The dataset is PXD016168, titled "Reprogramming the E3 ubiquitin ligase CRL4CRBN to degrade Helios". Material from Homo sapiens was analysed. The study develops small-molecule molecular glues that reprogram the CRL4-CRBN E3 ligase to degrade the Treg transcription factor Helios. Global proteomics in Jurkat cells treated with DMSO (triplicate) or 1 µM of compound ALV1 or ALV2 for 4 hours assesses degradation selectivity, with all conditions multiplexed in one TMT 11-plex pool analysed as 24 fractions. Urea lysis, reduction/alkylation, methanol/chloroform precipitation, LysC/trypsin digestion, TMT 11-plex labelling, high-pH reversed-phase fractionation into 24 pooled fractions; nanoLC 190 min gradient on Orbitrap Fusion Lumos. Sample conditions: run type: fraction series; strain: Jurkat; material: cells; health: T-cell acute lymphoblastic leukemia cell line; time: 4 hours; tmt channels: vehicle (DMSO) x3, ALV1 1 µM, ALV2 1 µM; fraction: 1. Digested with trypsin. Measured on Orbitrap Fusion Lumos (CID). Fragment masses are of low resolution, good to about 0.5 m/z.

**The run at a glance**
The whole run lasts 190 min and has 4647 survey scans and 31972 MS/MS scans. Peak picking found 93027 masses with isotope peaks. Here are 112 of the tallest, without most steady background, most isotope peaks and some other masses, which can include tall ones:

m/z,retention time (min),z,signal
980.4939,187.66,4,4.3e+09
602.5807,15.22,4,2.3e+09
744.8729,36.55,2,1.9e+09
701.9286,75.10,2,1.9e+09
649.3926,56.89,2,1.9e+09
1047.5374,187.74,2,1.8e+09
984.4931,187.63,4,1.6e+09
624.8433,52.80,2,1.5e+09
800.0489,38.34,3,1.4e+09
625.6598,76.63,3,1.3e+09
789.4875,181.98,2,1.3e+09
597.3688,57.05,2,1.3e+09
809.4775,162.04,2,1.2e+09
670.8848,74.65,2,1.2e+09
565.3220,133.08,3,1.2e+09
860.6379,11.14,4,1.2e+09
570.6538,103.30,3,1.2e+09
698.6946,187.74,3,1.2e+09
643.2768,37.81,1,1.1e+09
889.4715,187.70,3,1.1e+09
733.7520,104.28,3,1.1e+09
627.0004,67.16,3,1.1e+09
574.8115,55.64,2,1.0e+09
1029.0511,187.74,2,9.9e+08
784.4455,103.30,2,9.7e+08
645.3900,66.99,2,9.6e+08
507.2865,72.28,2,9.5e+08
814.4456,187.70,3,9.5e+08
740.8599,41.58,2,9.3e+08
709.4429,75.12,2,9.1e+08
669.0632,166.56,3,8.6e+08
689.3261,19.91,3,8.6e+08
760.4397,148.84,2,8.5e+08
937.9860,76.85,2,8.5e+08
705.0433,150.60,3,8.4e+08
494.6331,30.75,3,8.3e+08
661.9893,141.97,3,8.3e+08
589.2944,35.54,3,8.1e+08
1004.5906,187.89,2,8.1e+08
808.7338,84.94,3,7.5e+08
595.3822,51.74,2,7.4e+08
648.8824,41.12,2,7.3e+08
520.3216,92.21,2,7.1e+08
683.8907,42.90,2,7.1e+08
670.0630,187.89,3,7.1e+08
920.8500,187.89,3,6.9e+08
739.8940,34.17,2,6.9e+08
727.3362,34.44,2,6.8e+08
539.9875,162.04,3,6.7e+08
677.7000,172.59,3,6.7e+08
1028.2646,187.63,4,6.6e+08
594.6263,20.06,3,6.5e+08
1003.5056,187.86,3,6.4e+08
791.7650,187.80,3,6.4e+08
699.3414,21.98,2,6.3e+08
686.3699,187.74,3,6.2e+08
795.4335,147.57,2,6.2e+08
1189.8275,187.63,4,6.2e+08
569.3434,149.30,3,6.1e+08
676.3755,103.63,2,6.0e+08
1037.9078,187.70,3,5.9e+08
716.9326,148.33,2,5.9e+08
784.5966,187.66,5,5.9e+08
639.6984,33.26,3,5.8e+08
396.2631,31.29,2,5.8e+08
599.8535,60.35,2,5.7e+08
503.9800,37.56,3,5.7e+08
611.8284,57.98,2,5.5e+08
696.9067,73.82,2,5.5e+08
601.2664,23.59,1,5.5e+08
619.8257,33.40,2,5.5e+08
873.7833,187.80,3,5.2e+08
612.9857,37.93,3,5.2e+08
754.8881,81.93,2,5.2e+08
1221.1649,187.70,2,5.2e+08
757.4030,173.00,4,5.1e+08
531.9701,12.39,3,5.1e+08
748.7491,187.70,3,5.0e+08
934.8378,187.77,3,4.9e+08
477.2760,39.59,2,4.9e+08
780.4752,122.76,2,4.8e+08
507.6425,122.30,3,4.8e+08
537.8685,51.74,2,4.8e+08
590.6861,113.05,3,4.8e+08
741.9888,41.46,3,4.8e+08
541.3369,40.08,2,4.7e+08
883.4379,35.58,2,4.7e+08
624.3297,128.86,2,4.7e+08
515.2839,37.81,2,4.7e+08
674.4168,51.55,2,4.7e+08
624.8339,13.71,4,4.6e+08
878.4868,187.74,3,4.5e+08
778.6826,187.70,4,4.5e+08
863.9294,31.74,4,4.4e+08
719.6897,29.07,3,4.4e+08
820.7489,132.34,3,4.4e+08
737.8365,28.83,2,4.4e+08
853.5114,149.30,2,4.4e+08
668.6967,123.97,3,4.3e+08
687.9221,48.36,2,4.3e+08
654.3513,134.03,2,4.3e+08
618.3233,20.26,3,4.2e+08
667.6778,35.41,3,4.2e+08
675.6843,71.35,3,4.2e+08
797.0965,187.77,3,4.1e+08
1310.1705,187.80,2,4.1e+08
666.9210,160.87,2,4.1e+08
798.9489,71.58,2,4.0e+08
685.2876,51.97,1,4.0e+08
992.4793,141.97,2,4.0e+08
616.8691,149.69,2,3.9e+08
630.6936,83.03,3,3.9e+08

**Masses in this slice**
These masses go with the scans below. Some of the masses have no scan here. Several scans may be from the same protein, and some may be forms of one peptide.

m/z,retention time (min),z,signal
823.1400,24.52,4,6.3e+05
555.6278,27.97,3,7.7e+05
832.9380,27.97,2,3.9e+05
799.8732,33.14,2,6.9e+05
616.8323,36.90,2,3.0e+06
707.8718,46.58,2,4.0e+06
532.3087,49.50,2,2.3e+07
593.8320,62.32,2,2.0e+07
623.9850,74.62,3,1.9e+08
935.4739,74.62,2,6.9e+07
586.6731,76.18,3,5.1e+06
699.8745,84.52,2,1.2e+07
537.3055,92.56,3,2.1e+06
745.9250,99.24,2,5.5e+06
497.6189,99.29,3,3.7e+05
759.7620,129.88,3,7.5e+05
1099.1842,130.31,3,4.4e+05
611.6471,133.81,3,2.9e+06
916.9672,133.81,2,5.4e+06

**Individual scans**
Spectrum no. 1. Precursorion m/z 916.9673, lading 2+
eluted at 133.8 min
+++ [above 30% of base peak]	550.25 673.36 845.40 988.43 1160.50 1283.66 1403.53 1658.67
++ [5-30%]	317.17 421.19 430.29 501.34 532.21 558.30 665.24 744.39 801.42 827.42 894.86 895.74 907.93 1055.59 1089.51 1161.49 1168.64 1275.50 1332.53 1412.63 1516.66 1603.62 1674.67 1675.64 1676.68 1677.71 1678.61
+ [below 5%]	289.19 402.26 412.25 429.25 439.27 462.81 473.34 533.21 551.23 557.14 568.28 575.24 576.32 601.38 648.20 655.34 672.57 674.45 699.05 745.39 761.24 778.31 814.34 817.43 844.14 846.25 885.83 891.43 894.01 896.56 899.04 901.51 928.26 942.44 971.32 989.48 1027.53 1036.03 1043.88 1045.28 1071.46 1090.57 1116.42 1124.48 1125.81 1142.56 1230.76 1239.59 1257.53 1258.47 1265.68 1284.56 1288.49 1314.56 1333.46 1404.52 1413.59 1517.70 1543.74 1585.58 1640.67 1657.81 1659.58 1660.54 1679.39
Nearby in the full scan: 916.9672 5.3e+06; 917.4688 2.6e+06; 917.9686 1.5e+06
Sequences that fit:
1. (tmt)-SIAGDATPLLDEMDR [99%]
Ion assignments: 289.19 a_1, 317.17 b_1, 402.26 a_2, 421.19 y_3, 430.29 b_2, 473.34 a_3, 501.34 b_3, 532.21 y_4-H2O, 550.25 y_4, 551.23 y_4 iso1, 558.30 b_4, 665.24 y_5, 673.36 b_5, 674.45 b_5 iso1, 744.39 b_6, 745.39 b_6 iso1, 778.31 y_6, 817.43 a_7, 827.42 b_7-H2O, 845.40 b_7, 846.25 b_7 iso1, 907.93 parent-H2O 2+, 942.44 b_8, 971.32 y_8-NH3, 988.43 y_8, 989.48 y_8 iso1, 1055.59 b_9, 1089.51 y_9, 1090.57 y_9 iso1, 1142.56 y_10-H2O, 1160.50 y_10, 1161.49 y_10 iso1, 1168.64 b_10, 1257.53 y_11-H2O, 1258.47 y_11-H2O iso1, 1265.68 b_11-H2O, 1275.50 y_11, 1283.66 b_11, 1284.56 b_11 iso1, 1332.53 y_12, 1333.46 y_12 iso1, 1403.53 y_13, 1404.52 y_13 iso1, 1412.63 b_12, 1413.59 b_12 iso1, 1516.66 y_14, 1517.70 y_14 iso1, 1543.74 b_13, 1640.67 b_14-H2O, 1658.67 b_14, 1659.58 b_14 iso1

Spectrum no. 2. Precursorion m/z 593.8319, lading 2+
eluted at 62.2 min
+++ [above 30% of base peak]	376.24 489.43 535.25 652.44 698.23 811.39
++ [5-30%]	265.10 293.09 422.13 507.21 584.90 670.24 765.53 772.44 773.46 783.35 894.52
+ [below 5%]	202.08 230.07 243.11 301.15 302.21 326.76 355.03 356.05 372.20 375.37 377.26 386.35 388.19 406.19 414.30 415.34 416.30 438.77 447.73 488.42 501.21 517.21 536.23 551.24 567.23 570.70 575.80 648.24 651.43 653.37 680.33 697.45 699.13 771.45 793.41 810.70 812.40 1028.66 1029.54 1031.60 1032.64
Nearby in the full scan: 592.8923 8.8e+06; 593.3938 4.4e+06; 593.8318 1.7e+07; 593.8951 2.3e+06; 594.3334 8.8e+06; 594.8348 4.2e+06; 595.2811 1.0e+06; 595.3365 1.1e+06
Sequences that fit:
1. YEEIYLK(tmt) [99%]
Ion assignments: 265.10 a_2, 293.09 b_2, 376.24 y_1, 377.26 y_1 iso1, 422.13 b_3, 447.73 y_5 2+, 489.43 y_2, 507.21 a_4, 517.21 b_4-H2O, 535.25 b_4, 536.23 b_4 iso1, 584.90 parent-H2O 2+, 652.44 y_3, 653.37 y_3 iso1, 670.24 a_5, 680.33 b_5-H2O, 698.23 b_5, 699.13 b_5 iso1, 765.53 y_4, 783.35 a_6, 793.41 b_6-H2O, 811.39 b_6, 812.40 b_6 iso1, 894.52 y_5

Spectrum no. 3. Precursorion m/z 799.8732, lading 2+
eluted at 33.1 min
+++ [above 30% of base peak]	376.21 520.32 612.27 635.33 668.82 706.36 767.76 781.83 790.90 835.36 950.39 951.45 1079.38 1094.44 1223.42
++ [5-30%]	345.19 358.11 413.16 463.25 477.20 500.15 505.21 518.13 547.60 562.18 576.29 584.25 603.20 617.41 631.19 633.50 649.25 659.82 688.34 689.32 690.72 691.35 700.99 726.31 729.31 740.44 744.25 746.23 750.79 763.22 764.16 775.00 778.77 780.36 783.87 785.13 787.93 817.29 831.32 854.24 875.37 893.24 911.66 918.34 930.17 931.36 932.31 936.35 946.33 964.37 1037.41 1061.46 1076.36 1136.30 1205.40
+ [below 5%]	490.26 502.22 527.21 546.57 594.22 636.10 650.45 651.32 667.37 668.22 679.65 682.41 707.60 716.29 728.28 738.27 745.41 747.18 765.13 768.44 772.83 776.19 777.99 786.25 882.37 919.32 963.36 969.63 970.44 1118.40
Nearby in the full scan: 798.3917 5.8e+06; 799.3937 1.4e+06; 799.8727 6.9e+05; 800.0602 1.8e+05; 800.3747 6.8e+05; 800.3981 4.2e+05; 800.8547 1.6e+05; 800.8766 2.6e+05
Sequences that fit:
1. FDIEGSDEADGSK(tmt) [99%]
Ion assignments: 376.21 y_1, 463.25 y_2, 477.20 a_4, 502.22 y_3-H2O, 505.21 b_4, 520.32 y_3, 562.18 b_5, 612.27 y_10 2+, 631.19 b_6-H2O, 635.33 y_4, 649.25 b_6, 650.45 b_6 iso1, 668.82 y_11 2+, 688.34 y_5-H2O, 706.36 y_5, 726.31 y_12 2+, 746.23 b_7-H2O, 747.18 b_7-H2O iso1, 764.16 b_7, 765.13 b_7 iso1, 790.90 parent-H2O 2+, 817.29 y_6-H2O, 835.36 y_6, 875.37 b_8-H2O, 893.24 b_8, 936.35 a_9, 946.33 b_9-H2O, 950.39 y_7, 951.45 y_7 iso1, 964.37 b_9, 1037.41 y_8, 1076.36 y_9-H2O, 1079.38 b_10, 1094.44 y_9, 1118.40 b_11-H2O, 1136.30 b_11, 1205.40 b_12-H2O, 1223.42 y_10 or b_12

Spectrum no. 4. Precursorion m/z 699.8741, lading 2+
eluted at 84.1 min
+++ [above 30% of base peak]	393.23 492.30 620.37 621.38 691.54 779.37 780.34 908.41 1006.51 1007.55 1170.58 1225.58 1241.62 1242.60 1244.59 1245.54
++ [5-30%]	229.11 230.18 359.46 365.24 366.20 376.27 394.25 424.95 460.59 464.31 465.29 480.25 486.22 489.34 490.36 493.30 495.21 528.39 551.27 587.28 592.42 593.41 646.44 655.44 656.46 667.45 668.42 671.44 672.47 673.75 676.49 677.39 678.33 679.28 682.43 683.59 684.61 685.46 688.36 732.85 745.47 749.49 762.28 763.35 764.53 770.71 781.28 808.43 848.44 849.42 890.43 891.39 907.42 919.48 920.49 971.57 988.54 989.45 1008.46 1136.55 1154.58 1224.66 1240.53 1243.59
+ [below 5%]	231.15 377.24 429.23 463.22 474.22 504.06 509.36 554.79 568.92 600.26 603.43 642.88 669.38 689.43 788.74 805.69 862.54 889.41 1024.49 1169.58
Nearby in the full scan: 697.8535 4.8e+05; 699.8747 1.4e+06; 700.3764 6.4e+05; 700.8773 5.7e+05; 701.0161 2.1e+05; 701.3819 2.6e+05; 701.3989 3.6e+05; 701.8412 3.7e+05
Sequences that fit:
1. (tmt)-YVQPMASFAR [99%]
Ion assignments: 229.11 y_2-NH3, 365.24 a_1, 376.27 y_3-NH3, 377.24 y_3-NH3 iso1, 393.23 y_3 or b_1, 463.22 y_4-NH3, 464.31 a_2, 474.22 b_2-H2O, 480.25 y_4, 492.30 b_2, 551.27 y_5, 592.42 a_3, 603.43 b_3-NH3, 620.37 b_3, 682.43 y_6, 762.28 y_7-NH3, 779.37 y_7, 848.44 b_5, 889.41 y_8-H2O, 890.43 y_8-NH3, 907.42 y_8, 919.48 b_6, 989.45 b_7-NH3 or y_9-NH3, 1006.51 y_9, 1136.55 b_8-NH3, 1224.66 b_9

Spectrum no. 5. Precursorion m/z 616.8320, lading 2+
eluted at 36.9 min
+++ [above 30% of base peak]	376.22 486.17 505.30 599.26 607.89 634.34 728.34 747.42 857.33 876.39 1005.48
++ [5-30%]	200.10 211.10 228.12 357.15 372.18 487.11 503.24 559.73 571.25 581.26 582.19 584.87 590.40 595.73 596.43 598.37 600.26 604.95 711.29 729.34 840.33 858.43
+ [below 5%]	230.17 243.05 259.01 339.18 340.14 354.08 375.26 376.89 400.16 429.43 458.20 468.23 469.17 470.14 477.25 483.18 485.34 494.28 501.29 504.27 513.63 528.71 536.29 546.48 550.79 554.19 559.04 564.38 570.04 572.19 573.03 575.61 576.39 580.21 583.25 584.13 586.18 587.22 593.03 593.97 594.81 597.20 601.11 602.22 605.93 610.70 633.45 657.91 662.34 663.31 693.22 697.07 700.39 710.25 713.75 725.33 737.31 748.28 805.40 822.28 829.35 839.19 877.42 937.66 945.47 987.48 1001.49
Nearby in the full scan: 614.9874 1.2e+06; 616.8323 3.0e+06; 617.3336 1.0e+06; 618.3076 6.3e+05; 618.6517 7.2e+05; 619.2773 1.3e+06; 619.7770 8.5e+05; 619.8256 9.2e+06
Sequences that fit:
1. NLEELEEK(tmt) [99%]
Ion assignments: 200.10 a_2, 211.10 b_2-NH3, 228.12 b_2, 340.14 b_3-NH3, 357.15 b_3, 376.22 y_1, 458.20 a_4, 468.23 b_4-H2O, 469.17 b_4-NH3, 470.14 b_4-NH3 iso1, 486.17 b_4, 487.11 b_4 iso1, 503.24 y_6 2+, 505.30 y_2, 559.73 y_7 2+, 571.25 a_5, 581.26 b_5-H2O, 599.26 b_5, 600.26 b_5 iso1, 607.89 parent-H2O 2+, 634.34 y_3, 710.25 b_6-H2O, 711.29 b_6-NH3, 728.34 b_6, 747.42 y_4, 748.28 y_4 iso1, 829.35 a_7, 840.33 b_7-NH3, 857.33 b_7, 876.39 y_5, 877.42 y_5 iso1, 987.48 y_6-H2O, 1005.48 y_6

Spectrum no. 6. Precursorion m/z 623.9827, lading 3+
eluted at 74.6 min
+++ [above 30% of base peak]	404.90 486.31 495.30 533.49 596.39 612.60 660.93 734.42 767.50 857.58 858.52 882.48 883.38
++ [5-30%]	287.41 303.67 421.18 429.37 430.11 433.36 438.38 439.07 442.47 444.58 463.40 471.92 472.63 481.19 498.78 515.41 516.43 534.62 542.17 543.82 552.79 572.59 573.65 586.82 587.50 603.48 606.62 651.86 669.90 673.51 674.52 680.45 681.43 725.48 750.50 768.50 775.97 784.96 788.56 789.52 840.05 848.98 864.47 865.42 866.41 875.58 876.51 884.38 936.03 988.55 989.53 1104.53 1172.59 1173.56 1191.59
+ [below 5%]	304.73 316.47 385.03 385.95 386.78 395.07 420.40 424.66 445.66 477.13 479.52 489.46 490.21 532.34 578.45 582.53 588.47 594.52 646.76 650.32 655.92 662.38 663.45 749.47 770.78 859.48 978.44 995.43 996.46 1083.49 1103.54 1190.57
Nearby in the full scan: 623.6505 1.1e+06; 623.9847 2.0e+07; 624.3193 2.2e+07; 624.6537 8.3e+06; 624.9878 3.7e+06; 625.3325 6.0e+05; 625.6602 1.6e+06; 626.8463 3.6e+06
Sequences that fit:
1. (tmt)-TLQTDSIDSFETQR [99%]
Ion assignments: 515.41 y_4-H2O, 533.49 y_4, 534.62 y_4 iso1, 572.59 b_3, 573.65 b_3 iso1, 662.38 y_5-H2O, 673.51 b_4, 680.45 y_5, 749.47 y_6-H2O, 767.50 y_6, 788.56 b_5, 857.58 b_6-H2O, 864.47 y_7-H2O, 875.58 b_6, 882.48 y_7, 988.55 b_7

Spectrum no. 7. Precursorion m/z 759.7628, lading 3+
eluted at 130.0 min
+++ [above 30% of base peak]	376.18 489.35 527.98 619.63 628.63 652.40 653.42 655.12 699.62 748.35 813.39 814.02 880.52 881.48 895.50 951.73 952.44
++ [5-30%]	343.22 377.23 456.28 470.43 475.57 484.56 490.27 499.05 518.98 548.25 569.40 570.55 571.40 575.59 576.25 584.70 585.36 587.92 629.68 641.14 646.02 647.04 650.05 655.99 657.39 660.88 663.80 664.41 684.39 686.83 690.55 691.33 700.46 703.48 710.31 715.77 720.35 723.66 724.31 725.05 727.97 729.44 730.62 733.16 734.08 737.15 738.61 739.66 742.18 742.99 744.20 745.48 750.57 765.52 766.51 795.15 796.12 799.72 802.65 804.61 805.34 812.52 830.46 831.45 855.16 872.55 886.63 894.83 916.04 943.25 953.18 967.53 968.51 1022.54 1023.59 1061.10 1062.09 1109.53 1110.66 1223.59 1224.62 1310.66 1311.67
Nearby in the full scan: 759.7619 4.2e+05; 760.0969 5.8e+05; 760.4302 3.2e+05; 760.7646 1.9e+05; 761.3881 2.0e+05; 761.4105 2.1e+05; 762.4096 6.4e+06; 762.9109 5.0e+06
Sequences that fit:
1. (tmt)-ILIC(cam)THSNSAADLYIK(tmt) [99%]
Ion assignments: 343.22 b_1, 376.18 y_1, 377.23 y_1 iso1, 456.28 b_2, 484.56 b_6 2+, 489.35 y_2, 490.27 y_2 iso1, 527.98 b_7 2+, 569.40 b_3, 628.63 b_9 2+, 652.40 y_3, 653.42 y_3 iso1, 663.80 b_10 2+, 690.55 b_11-H2O 2+, 699.62 b_11 2+, 724.31 y_11 2+, 729.44 b_4, 765.52 y_4, 812.52 b_5-H2O, 813.39 b_13 2+, 830.46 b_5, 831.45 b_5 iso1, 855.16 y_13 2+, 880.52 y_5, 951.73 b_15 2+, 967.53 b_6, 1022.54 y_7, 1109.53 y_8, 1110.66 y_8 iso1, 1223.59 y_9, 1224.62 y_9 iso1, 1310.66 y_10

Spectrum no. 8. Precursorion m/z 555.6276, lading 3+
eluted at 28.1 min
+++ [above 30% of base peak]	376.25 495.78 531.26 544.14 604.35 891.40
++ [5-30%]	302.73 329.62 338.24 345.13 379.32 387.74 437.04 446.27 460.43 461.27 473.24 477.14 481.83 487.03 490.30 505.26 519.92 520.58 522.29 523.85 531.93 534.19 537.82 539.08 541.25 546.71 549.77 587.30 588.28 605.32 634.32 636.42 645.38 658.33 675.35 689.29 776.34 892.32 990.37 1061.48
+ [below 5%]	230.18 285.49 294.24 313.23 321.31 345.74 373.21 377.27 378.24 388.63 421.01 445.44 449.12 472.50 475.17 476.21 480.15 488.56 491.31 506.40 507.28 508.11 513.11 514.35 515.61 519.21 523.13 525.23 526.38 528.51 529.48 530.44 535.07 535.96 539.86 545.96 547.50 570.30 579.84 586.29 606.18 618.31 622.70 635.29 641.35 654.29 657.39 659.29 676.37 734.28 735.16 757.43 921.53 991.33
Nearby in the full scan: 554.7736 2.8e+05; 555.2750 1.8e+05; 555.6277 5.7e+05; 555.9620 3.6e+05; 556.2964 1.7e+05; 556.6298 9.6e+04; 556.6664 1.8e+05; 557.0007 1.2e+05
Sequences that fit:
1. (tmt)-EQMASDVANNK(tmt) [99%]
Ion assignments: 302.73 y_3 2+, 338.24 y_4 2+, 345.13 b_4 2+, 376.25 y_1, 377.27 y_1 iso1, 387.74 y_5 2+, 446.27 b_6 2+, 473.24 y_2-NH3, 490.30 y_2, 491.31 y_2 iso1, 495.78 b_7 2+, 531.26 b_8 2+, 549.77 parent-H2O 3+, 587.30 y_3-NH3, 604.35 y_3, 605.32 y_3 iso1, 618.31 b_3, 636.42 b_10-H2O 2+, 657.39 y_4-H2O, 658.33 y_4-NH3, 659.29 y_4-NH3 iso1, 675.35 y_4, 676.37 y_4 iso1, 689.29 b_4, 776.34 b_5, 891.40 b_6, 892.32 b_6 iso1, 990.37 b_7, 991.33 b_7 iso1, 1061.48 b_8

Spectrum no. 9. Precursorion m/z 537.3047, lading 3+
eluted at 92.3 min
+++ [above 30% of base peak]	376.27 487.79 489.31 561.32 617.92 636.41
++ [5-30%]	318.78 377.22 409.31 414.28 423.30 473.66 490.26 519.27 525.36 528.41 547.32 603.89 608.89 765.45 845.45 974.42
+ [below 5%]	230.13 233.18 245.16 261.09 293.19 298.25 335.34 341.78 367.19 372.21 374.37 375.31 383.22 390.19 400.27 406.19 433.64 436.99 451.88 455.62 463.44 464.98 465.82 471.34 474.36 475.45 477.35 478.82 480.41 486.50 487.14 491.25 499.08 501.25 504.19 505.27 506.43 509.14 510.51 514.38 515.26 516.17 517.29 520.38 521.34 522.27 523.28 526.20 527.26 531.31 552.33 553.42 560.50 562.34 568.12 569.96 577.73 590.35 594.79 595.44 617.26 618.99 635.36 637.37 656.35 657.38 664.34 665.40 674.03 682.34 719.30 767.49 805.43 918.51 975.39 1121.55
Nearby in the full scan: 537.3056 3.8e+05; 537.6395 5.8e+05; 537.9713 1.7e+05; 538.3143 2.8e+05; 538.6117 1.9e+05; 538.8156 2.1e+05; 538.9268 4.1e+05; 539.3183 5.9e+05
Sequences that fit:
1. (tmt)-HLDSYEFLK(tmt) [99%]
Ion assignments: 318.78 y_3 2+, 376.27 y_1, 377.22 y_1 iso1, 423.30 b_5 2+, 464.98 y_5 2+, 471.34 y_2-H2O, 480.41 b_2, 487.79 b_6 2+, 489.31 y_2, 490.26 y_2 iso1, 561.32 b_7 2+, 595.44 b_3, 608.89 b_8-H2O 2+, 617.92 b_8 2+, 636.41 y_3, 637.37 y_3 iso1, 682.34 b_4, 765.45 y_4, 845.45 b_5, 974.42 b_6, 975.39 b_6 iso1, 1121.55 b_7

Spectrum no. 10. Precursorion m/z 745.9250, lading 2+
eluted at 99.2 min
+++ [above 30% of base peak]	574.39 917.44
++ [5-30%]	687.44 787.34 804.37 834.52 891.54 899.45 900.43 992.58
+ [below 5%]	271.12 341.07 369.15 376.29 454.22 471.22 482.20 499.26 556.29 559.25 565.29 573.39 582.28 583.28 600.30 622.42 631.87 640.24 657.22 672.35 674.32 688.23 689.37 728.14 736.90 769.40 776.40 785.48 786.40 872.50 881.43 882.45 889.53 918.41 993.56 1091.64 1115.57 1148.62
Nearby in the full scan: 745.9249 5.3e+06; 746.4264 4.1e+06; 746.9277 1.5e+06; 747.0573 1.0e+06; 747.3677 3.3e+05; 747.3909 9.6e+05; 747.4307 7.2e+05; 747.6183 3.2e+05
Sequences that fit:
1. LDNGVTGFIPTK(tmt) [99%]
Ion assignments: 376.29 y_1, 482.20 b_5-NH3, 499.26 b_5, 574.39 y_3, 583.28 b_6-NH3, 600.30 b_6, 687.44 y_4, 736.90 parent-H2O 2+, 786.40 b_8-H2O, 787.34 b_8-NH3, 804.37 b_8, 834.52 y_5, 889.53 a_9, 891.54 y_6, 899.45 b_9-H2O, 900.43 b_9-NH3, 917.44 b_9, 918.41 b_9 iso1, 992.58 y_7, 993.56 y_7 iso1, 1115.57 b_11

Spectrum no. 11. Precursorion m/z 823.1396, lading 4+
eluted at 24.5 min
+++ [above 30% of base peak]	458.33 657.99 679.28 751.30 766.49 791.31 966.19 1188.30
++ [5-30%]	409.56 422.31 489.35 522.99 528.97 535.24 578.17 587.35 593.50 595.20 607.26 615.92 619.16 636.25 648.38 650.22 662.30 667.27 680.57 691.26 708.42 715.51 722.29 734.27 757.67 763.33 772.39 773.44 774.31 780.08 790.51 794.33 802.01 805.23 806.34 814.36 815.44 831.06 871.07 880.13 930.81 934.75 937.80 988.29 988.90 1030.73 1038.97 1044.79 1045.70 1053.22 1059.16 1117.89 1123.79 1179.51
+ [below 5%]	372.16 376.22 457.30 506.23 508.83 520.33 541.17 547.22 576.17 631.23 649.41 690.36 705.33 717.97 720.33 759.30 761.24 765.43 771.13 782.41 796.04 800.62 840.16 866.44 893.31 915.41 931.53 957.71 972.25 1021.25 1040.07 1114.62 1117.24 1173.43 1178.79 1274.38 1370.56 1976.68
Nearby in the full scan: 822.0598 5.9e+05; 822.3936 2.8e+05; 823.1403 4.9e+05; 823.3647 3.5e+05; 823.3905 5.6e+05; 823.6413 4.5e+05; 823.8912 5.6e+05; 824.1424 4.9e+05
Sequences that fit:
1. (tmt)-VREEGDEEGEGDEAEDEEQRGPELK(tmt) [99%]
Ion assignments: 376.22 y_1, 457.30 a_2, 458.33 b_6 2+, 489.35 y_2, 522.99 b_7 2+, 528.97 y_7 2+, 587.35 b_8 2+ or y_13 3+, 593.50 y_8 2+, 615.92 b_9 2+, 657.99 y_9 2+, 680.57 b_10 2+, 715.51 y_4, 766.49 b_12 2+, 772.39 y_5, 773.44 y_5 iso1, 780.08 y_11 2+, 782.41 b_5-H2O, 800.62 b_5, 806.34 y_12-H2O 2+, 815.44 y_12 2+, 831.06 b_13 2+, 866.44 b_14 2+, 871.07 y_13-H2O 2+, 880.13 y_13 2+, 915.41 b_6, 930.81 b_15 2+, 934.75 b_23 3+, 966.19 y_15 2+, 988.90 b_16 2+, 1030.73 y_16 2+, 1053.22 b_17 2+, 1059.16 y_17 2+, 1117.89 b_18 2+, 1123.79 y_18 2+, 1173.43 b_8, 1179.51 y_19-NH3 2+ or y_19-H2O 2+, 1188.30 y_19 2+, 1274.38 y_21 2+

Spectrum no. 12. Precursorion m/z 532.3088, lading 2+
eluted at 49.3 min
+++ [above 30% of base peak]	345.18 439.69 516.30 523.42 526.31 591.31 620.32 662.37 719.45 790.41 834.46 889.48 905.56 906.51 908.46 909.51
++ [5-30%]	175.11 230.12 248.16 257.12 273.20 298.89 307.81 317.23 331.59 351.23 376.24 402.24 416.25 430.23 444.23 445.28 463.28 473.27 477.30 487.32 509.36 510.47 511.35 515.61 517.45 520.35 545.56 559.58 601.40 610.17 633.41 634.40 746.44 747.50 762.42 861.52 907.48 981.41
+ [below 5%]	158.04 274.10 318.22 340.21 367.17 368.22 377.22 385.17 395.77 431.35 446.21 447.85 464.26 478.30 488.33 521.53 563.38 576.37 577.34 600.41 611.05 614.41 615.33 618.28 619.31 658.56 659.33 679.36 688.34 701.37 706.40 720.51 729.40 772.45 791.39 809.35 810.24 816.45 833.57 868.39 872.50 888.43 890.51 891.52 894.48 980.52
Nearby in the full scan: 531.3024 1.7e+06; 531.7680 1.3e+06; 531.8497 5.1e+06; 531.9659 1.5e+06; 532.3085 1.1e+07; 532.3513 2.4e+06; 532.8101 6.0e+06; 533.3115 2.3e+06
Sequences that fit:
1. (tmt)-DVFAQVR [99%]
Ion assignments: 158.04 y_1-NH3, 175.11 y_1, 257.12 y_2-NH3, 317.23 a_1, 345.18 b_1, 385.17 y_3-NH3, 402.24 y_3, 416.25 a_2, 444.23 b_2, 445.28 b_2 iso1, 473.27 y_4, 523.42 parent-H2O 2+, 563.38 a_3, 591.31 b_3, 620.32 y_5, 634.40 a_4, 662.37 b_4, 719.45 y_6, 720.51 y_6 iso1, 772.45 b_5-H2O, 790.41 b_5, 791.39 b_5 iso1, 872.50 b_6-NH3, 889.48 b_6, 890.51 b_6 iso1

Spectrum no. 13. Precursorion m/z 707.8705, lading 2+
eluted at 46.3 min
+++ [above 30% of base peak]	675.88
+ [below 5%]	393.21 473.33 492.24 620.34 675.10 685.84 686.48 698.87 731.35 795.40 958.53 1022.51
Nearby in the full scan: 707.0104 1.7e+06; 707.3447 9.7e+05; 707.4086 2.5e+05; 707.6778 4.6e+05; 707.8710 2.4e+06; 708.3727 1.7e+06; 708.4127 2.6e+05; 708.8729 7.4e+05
Sequences that fit:
1. (tmt)-YVQPM(ox)ASFAR [90%]
Ion assignments: 492.24 b_2, 620.34 b_3

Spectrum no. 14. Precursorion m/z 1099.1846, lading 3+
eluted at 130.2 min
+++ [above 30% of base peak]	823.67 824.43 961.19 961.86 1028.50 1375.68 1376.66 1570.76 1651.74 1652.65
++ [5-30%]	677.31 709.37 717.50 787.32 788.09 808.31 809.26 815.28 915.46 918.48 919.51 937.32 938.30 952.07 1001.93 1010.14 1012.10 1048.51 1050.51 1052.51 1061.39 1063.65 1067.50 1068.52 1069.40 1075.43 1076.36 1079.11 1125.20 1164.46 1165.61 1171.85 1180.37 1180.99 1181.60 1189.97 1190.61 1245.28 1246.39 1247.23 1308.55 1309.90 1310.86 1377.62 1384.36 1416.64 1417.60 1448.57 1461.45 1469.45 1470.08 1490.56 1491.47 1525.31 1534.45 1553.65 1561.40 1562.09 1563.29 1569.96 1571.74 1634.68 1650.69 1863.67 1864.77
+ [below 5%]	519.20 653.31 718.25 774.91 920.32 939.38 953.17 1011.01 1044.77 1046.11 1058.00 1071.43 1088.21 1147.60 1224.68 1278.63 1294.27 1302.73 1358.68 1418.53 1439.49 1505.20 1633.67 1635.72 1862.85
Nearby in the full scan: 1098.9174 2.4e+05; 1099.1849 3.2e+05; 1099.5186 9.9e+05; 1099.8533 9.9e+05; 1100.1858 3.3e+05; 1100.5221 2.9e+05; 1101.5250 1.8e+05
Sequences that fit:
1. (tmt)-EC(cam)C(cam)EELNLRPDC(cam)DTQVELQFQLNR [99%]
Ion assignments: 519.20 b_2, 677.31 y_5, 717.50 b_9 2+, 808.31 b_4, 823.67 b_11 2+, 918.48 y_7, 919.51 y_7 iso1, 937.32 b_5, 938.30 b_5 iso1, 961.19 b_13 2+, 1010.14 y_16 2+, 1050.51 b_6, 1075.43 b_15 2+, 1125.20 b_16 2+, 1164.46 b_7, 1180.37 y_19 2+ or b_17-H2O 2+, 1189.97 b_17 2+, 1358.68 y_11-NH3, 1375.68 y_11, 1376.66 y_11 iso1, 1416.64 b_9-NH3, 1417.60 b_9-NH3 iso1, 1561.40 b_23 2+, 1650.69 y_13, 1862.85 y_15

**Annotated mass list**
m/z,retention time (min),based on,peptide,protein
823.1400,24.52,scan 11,(tmt)-VREEGDEEGEGDEAEDEEQRGPELK(tmt),SUPT6H
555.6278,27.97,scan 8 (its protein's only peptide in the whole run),(tmt)-EQMASDVANNK(tmt),DNMT3B (rests on one peptide)
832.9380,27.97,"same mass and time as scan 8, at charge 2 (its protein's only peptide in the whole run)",(tmt)-EQMASDVANNK(tmt),DNMT3B (rests on one peptide)
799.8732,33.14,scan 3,FDIEGSDEADGSK(tmt),RB1
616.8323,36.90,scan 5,NLEELEEK(tmt),G3BP2
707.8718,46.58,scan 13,(tmt)-YVQPM(ox)ASFAR,SUPT6H
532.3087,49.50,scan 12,(tmt)-DVFAQVR,CTR9
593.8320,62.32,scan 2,YEEIYLK(tmt),RB1
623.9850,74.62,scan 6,(tmt)-TLQTDSIDSFETQR,RB1
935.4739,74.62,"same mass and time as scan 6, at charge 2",(tmt)-TLQTDSIDSFETQR,RB1
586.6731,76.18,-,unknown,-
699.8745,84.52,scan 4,(tmt)-YVQPMASFAR,SUPT6H
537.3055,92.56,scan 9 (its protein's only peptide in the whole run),(tmt)-HLDSYEFLK(tmt),ITGB3BP (rests on one peptide)
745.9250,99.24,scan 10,LDNGVTGFIPTK(tmt),SUPT6H
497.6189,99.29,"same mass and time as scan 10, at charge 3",LDNGVTGFIPTK(tmt),SUPT6H
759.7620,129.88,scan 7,(tmt)-ILIC(cam)THSNSAADLYIK(tmt),HELZ
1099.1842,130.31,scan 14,(tmt)-EC(cam)C(cam)EELNLRPDC(cam)DTQVELQFQLNR,HELZ
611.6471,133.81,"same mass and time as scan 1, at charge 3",(tmt)-SIAGDATPLLDEMDR,SUPT6H
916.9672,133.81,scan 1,(tmt)-SIAGDATPLLDEMDR,SUPT6H

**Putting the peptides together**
- Scans 1, 4, 10, 11 and 13: 4 peptides of Transcription elongation factor SPT6 (SUPT6H, Q7KZ85). These scans cover residues 492-516, 1232-1243, 1415-1424 and 1712-1726 of its 1726 residues.
- Scans 2, 3 and 6: 3 peptides of Retinoblastoma-associated protein (RB1, P06400). These scans cover residues 321-327, 342-355 and 877-889 of its 928 residues.
- Scans 7 and 14: 2 peptides of Probable helicase with zinc finger domain (HELZ, P42694). These scans cover residues 574-597 and 693-708 of its 1942 residues.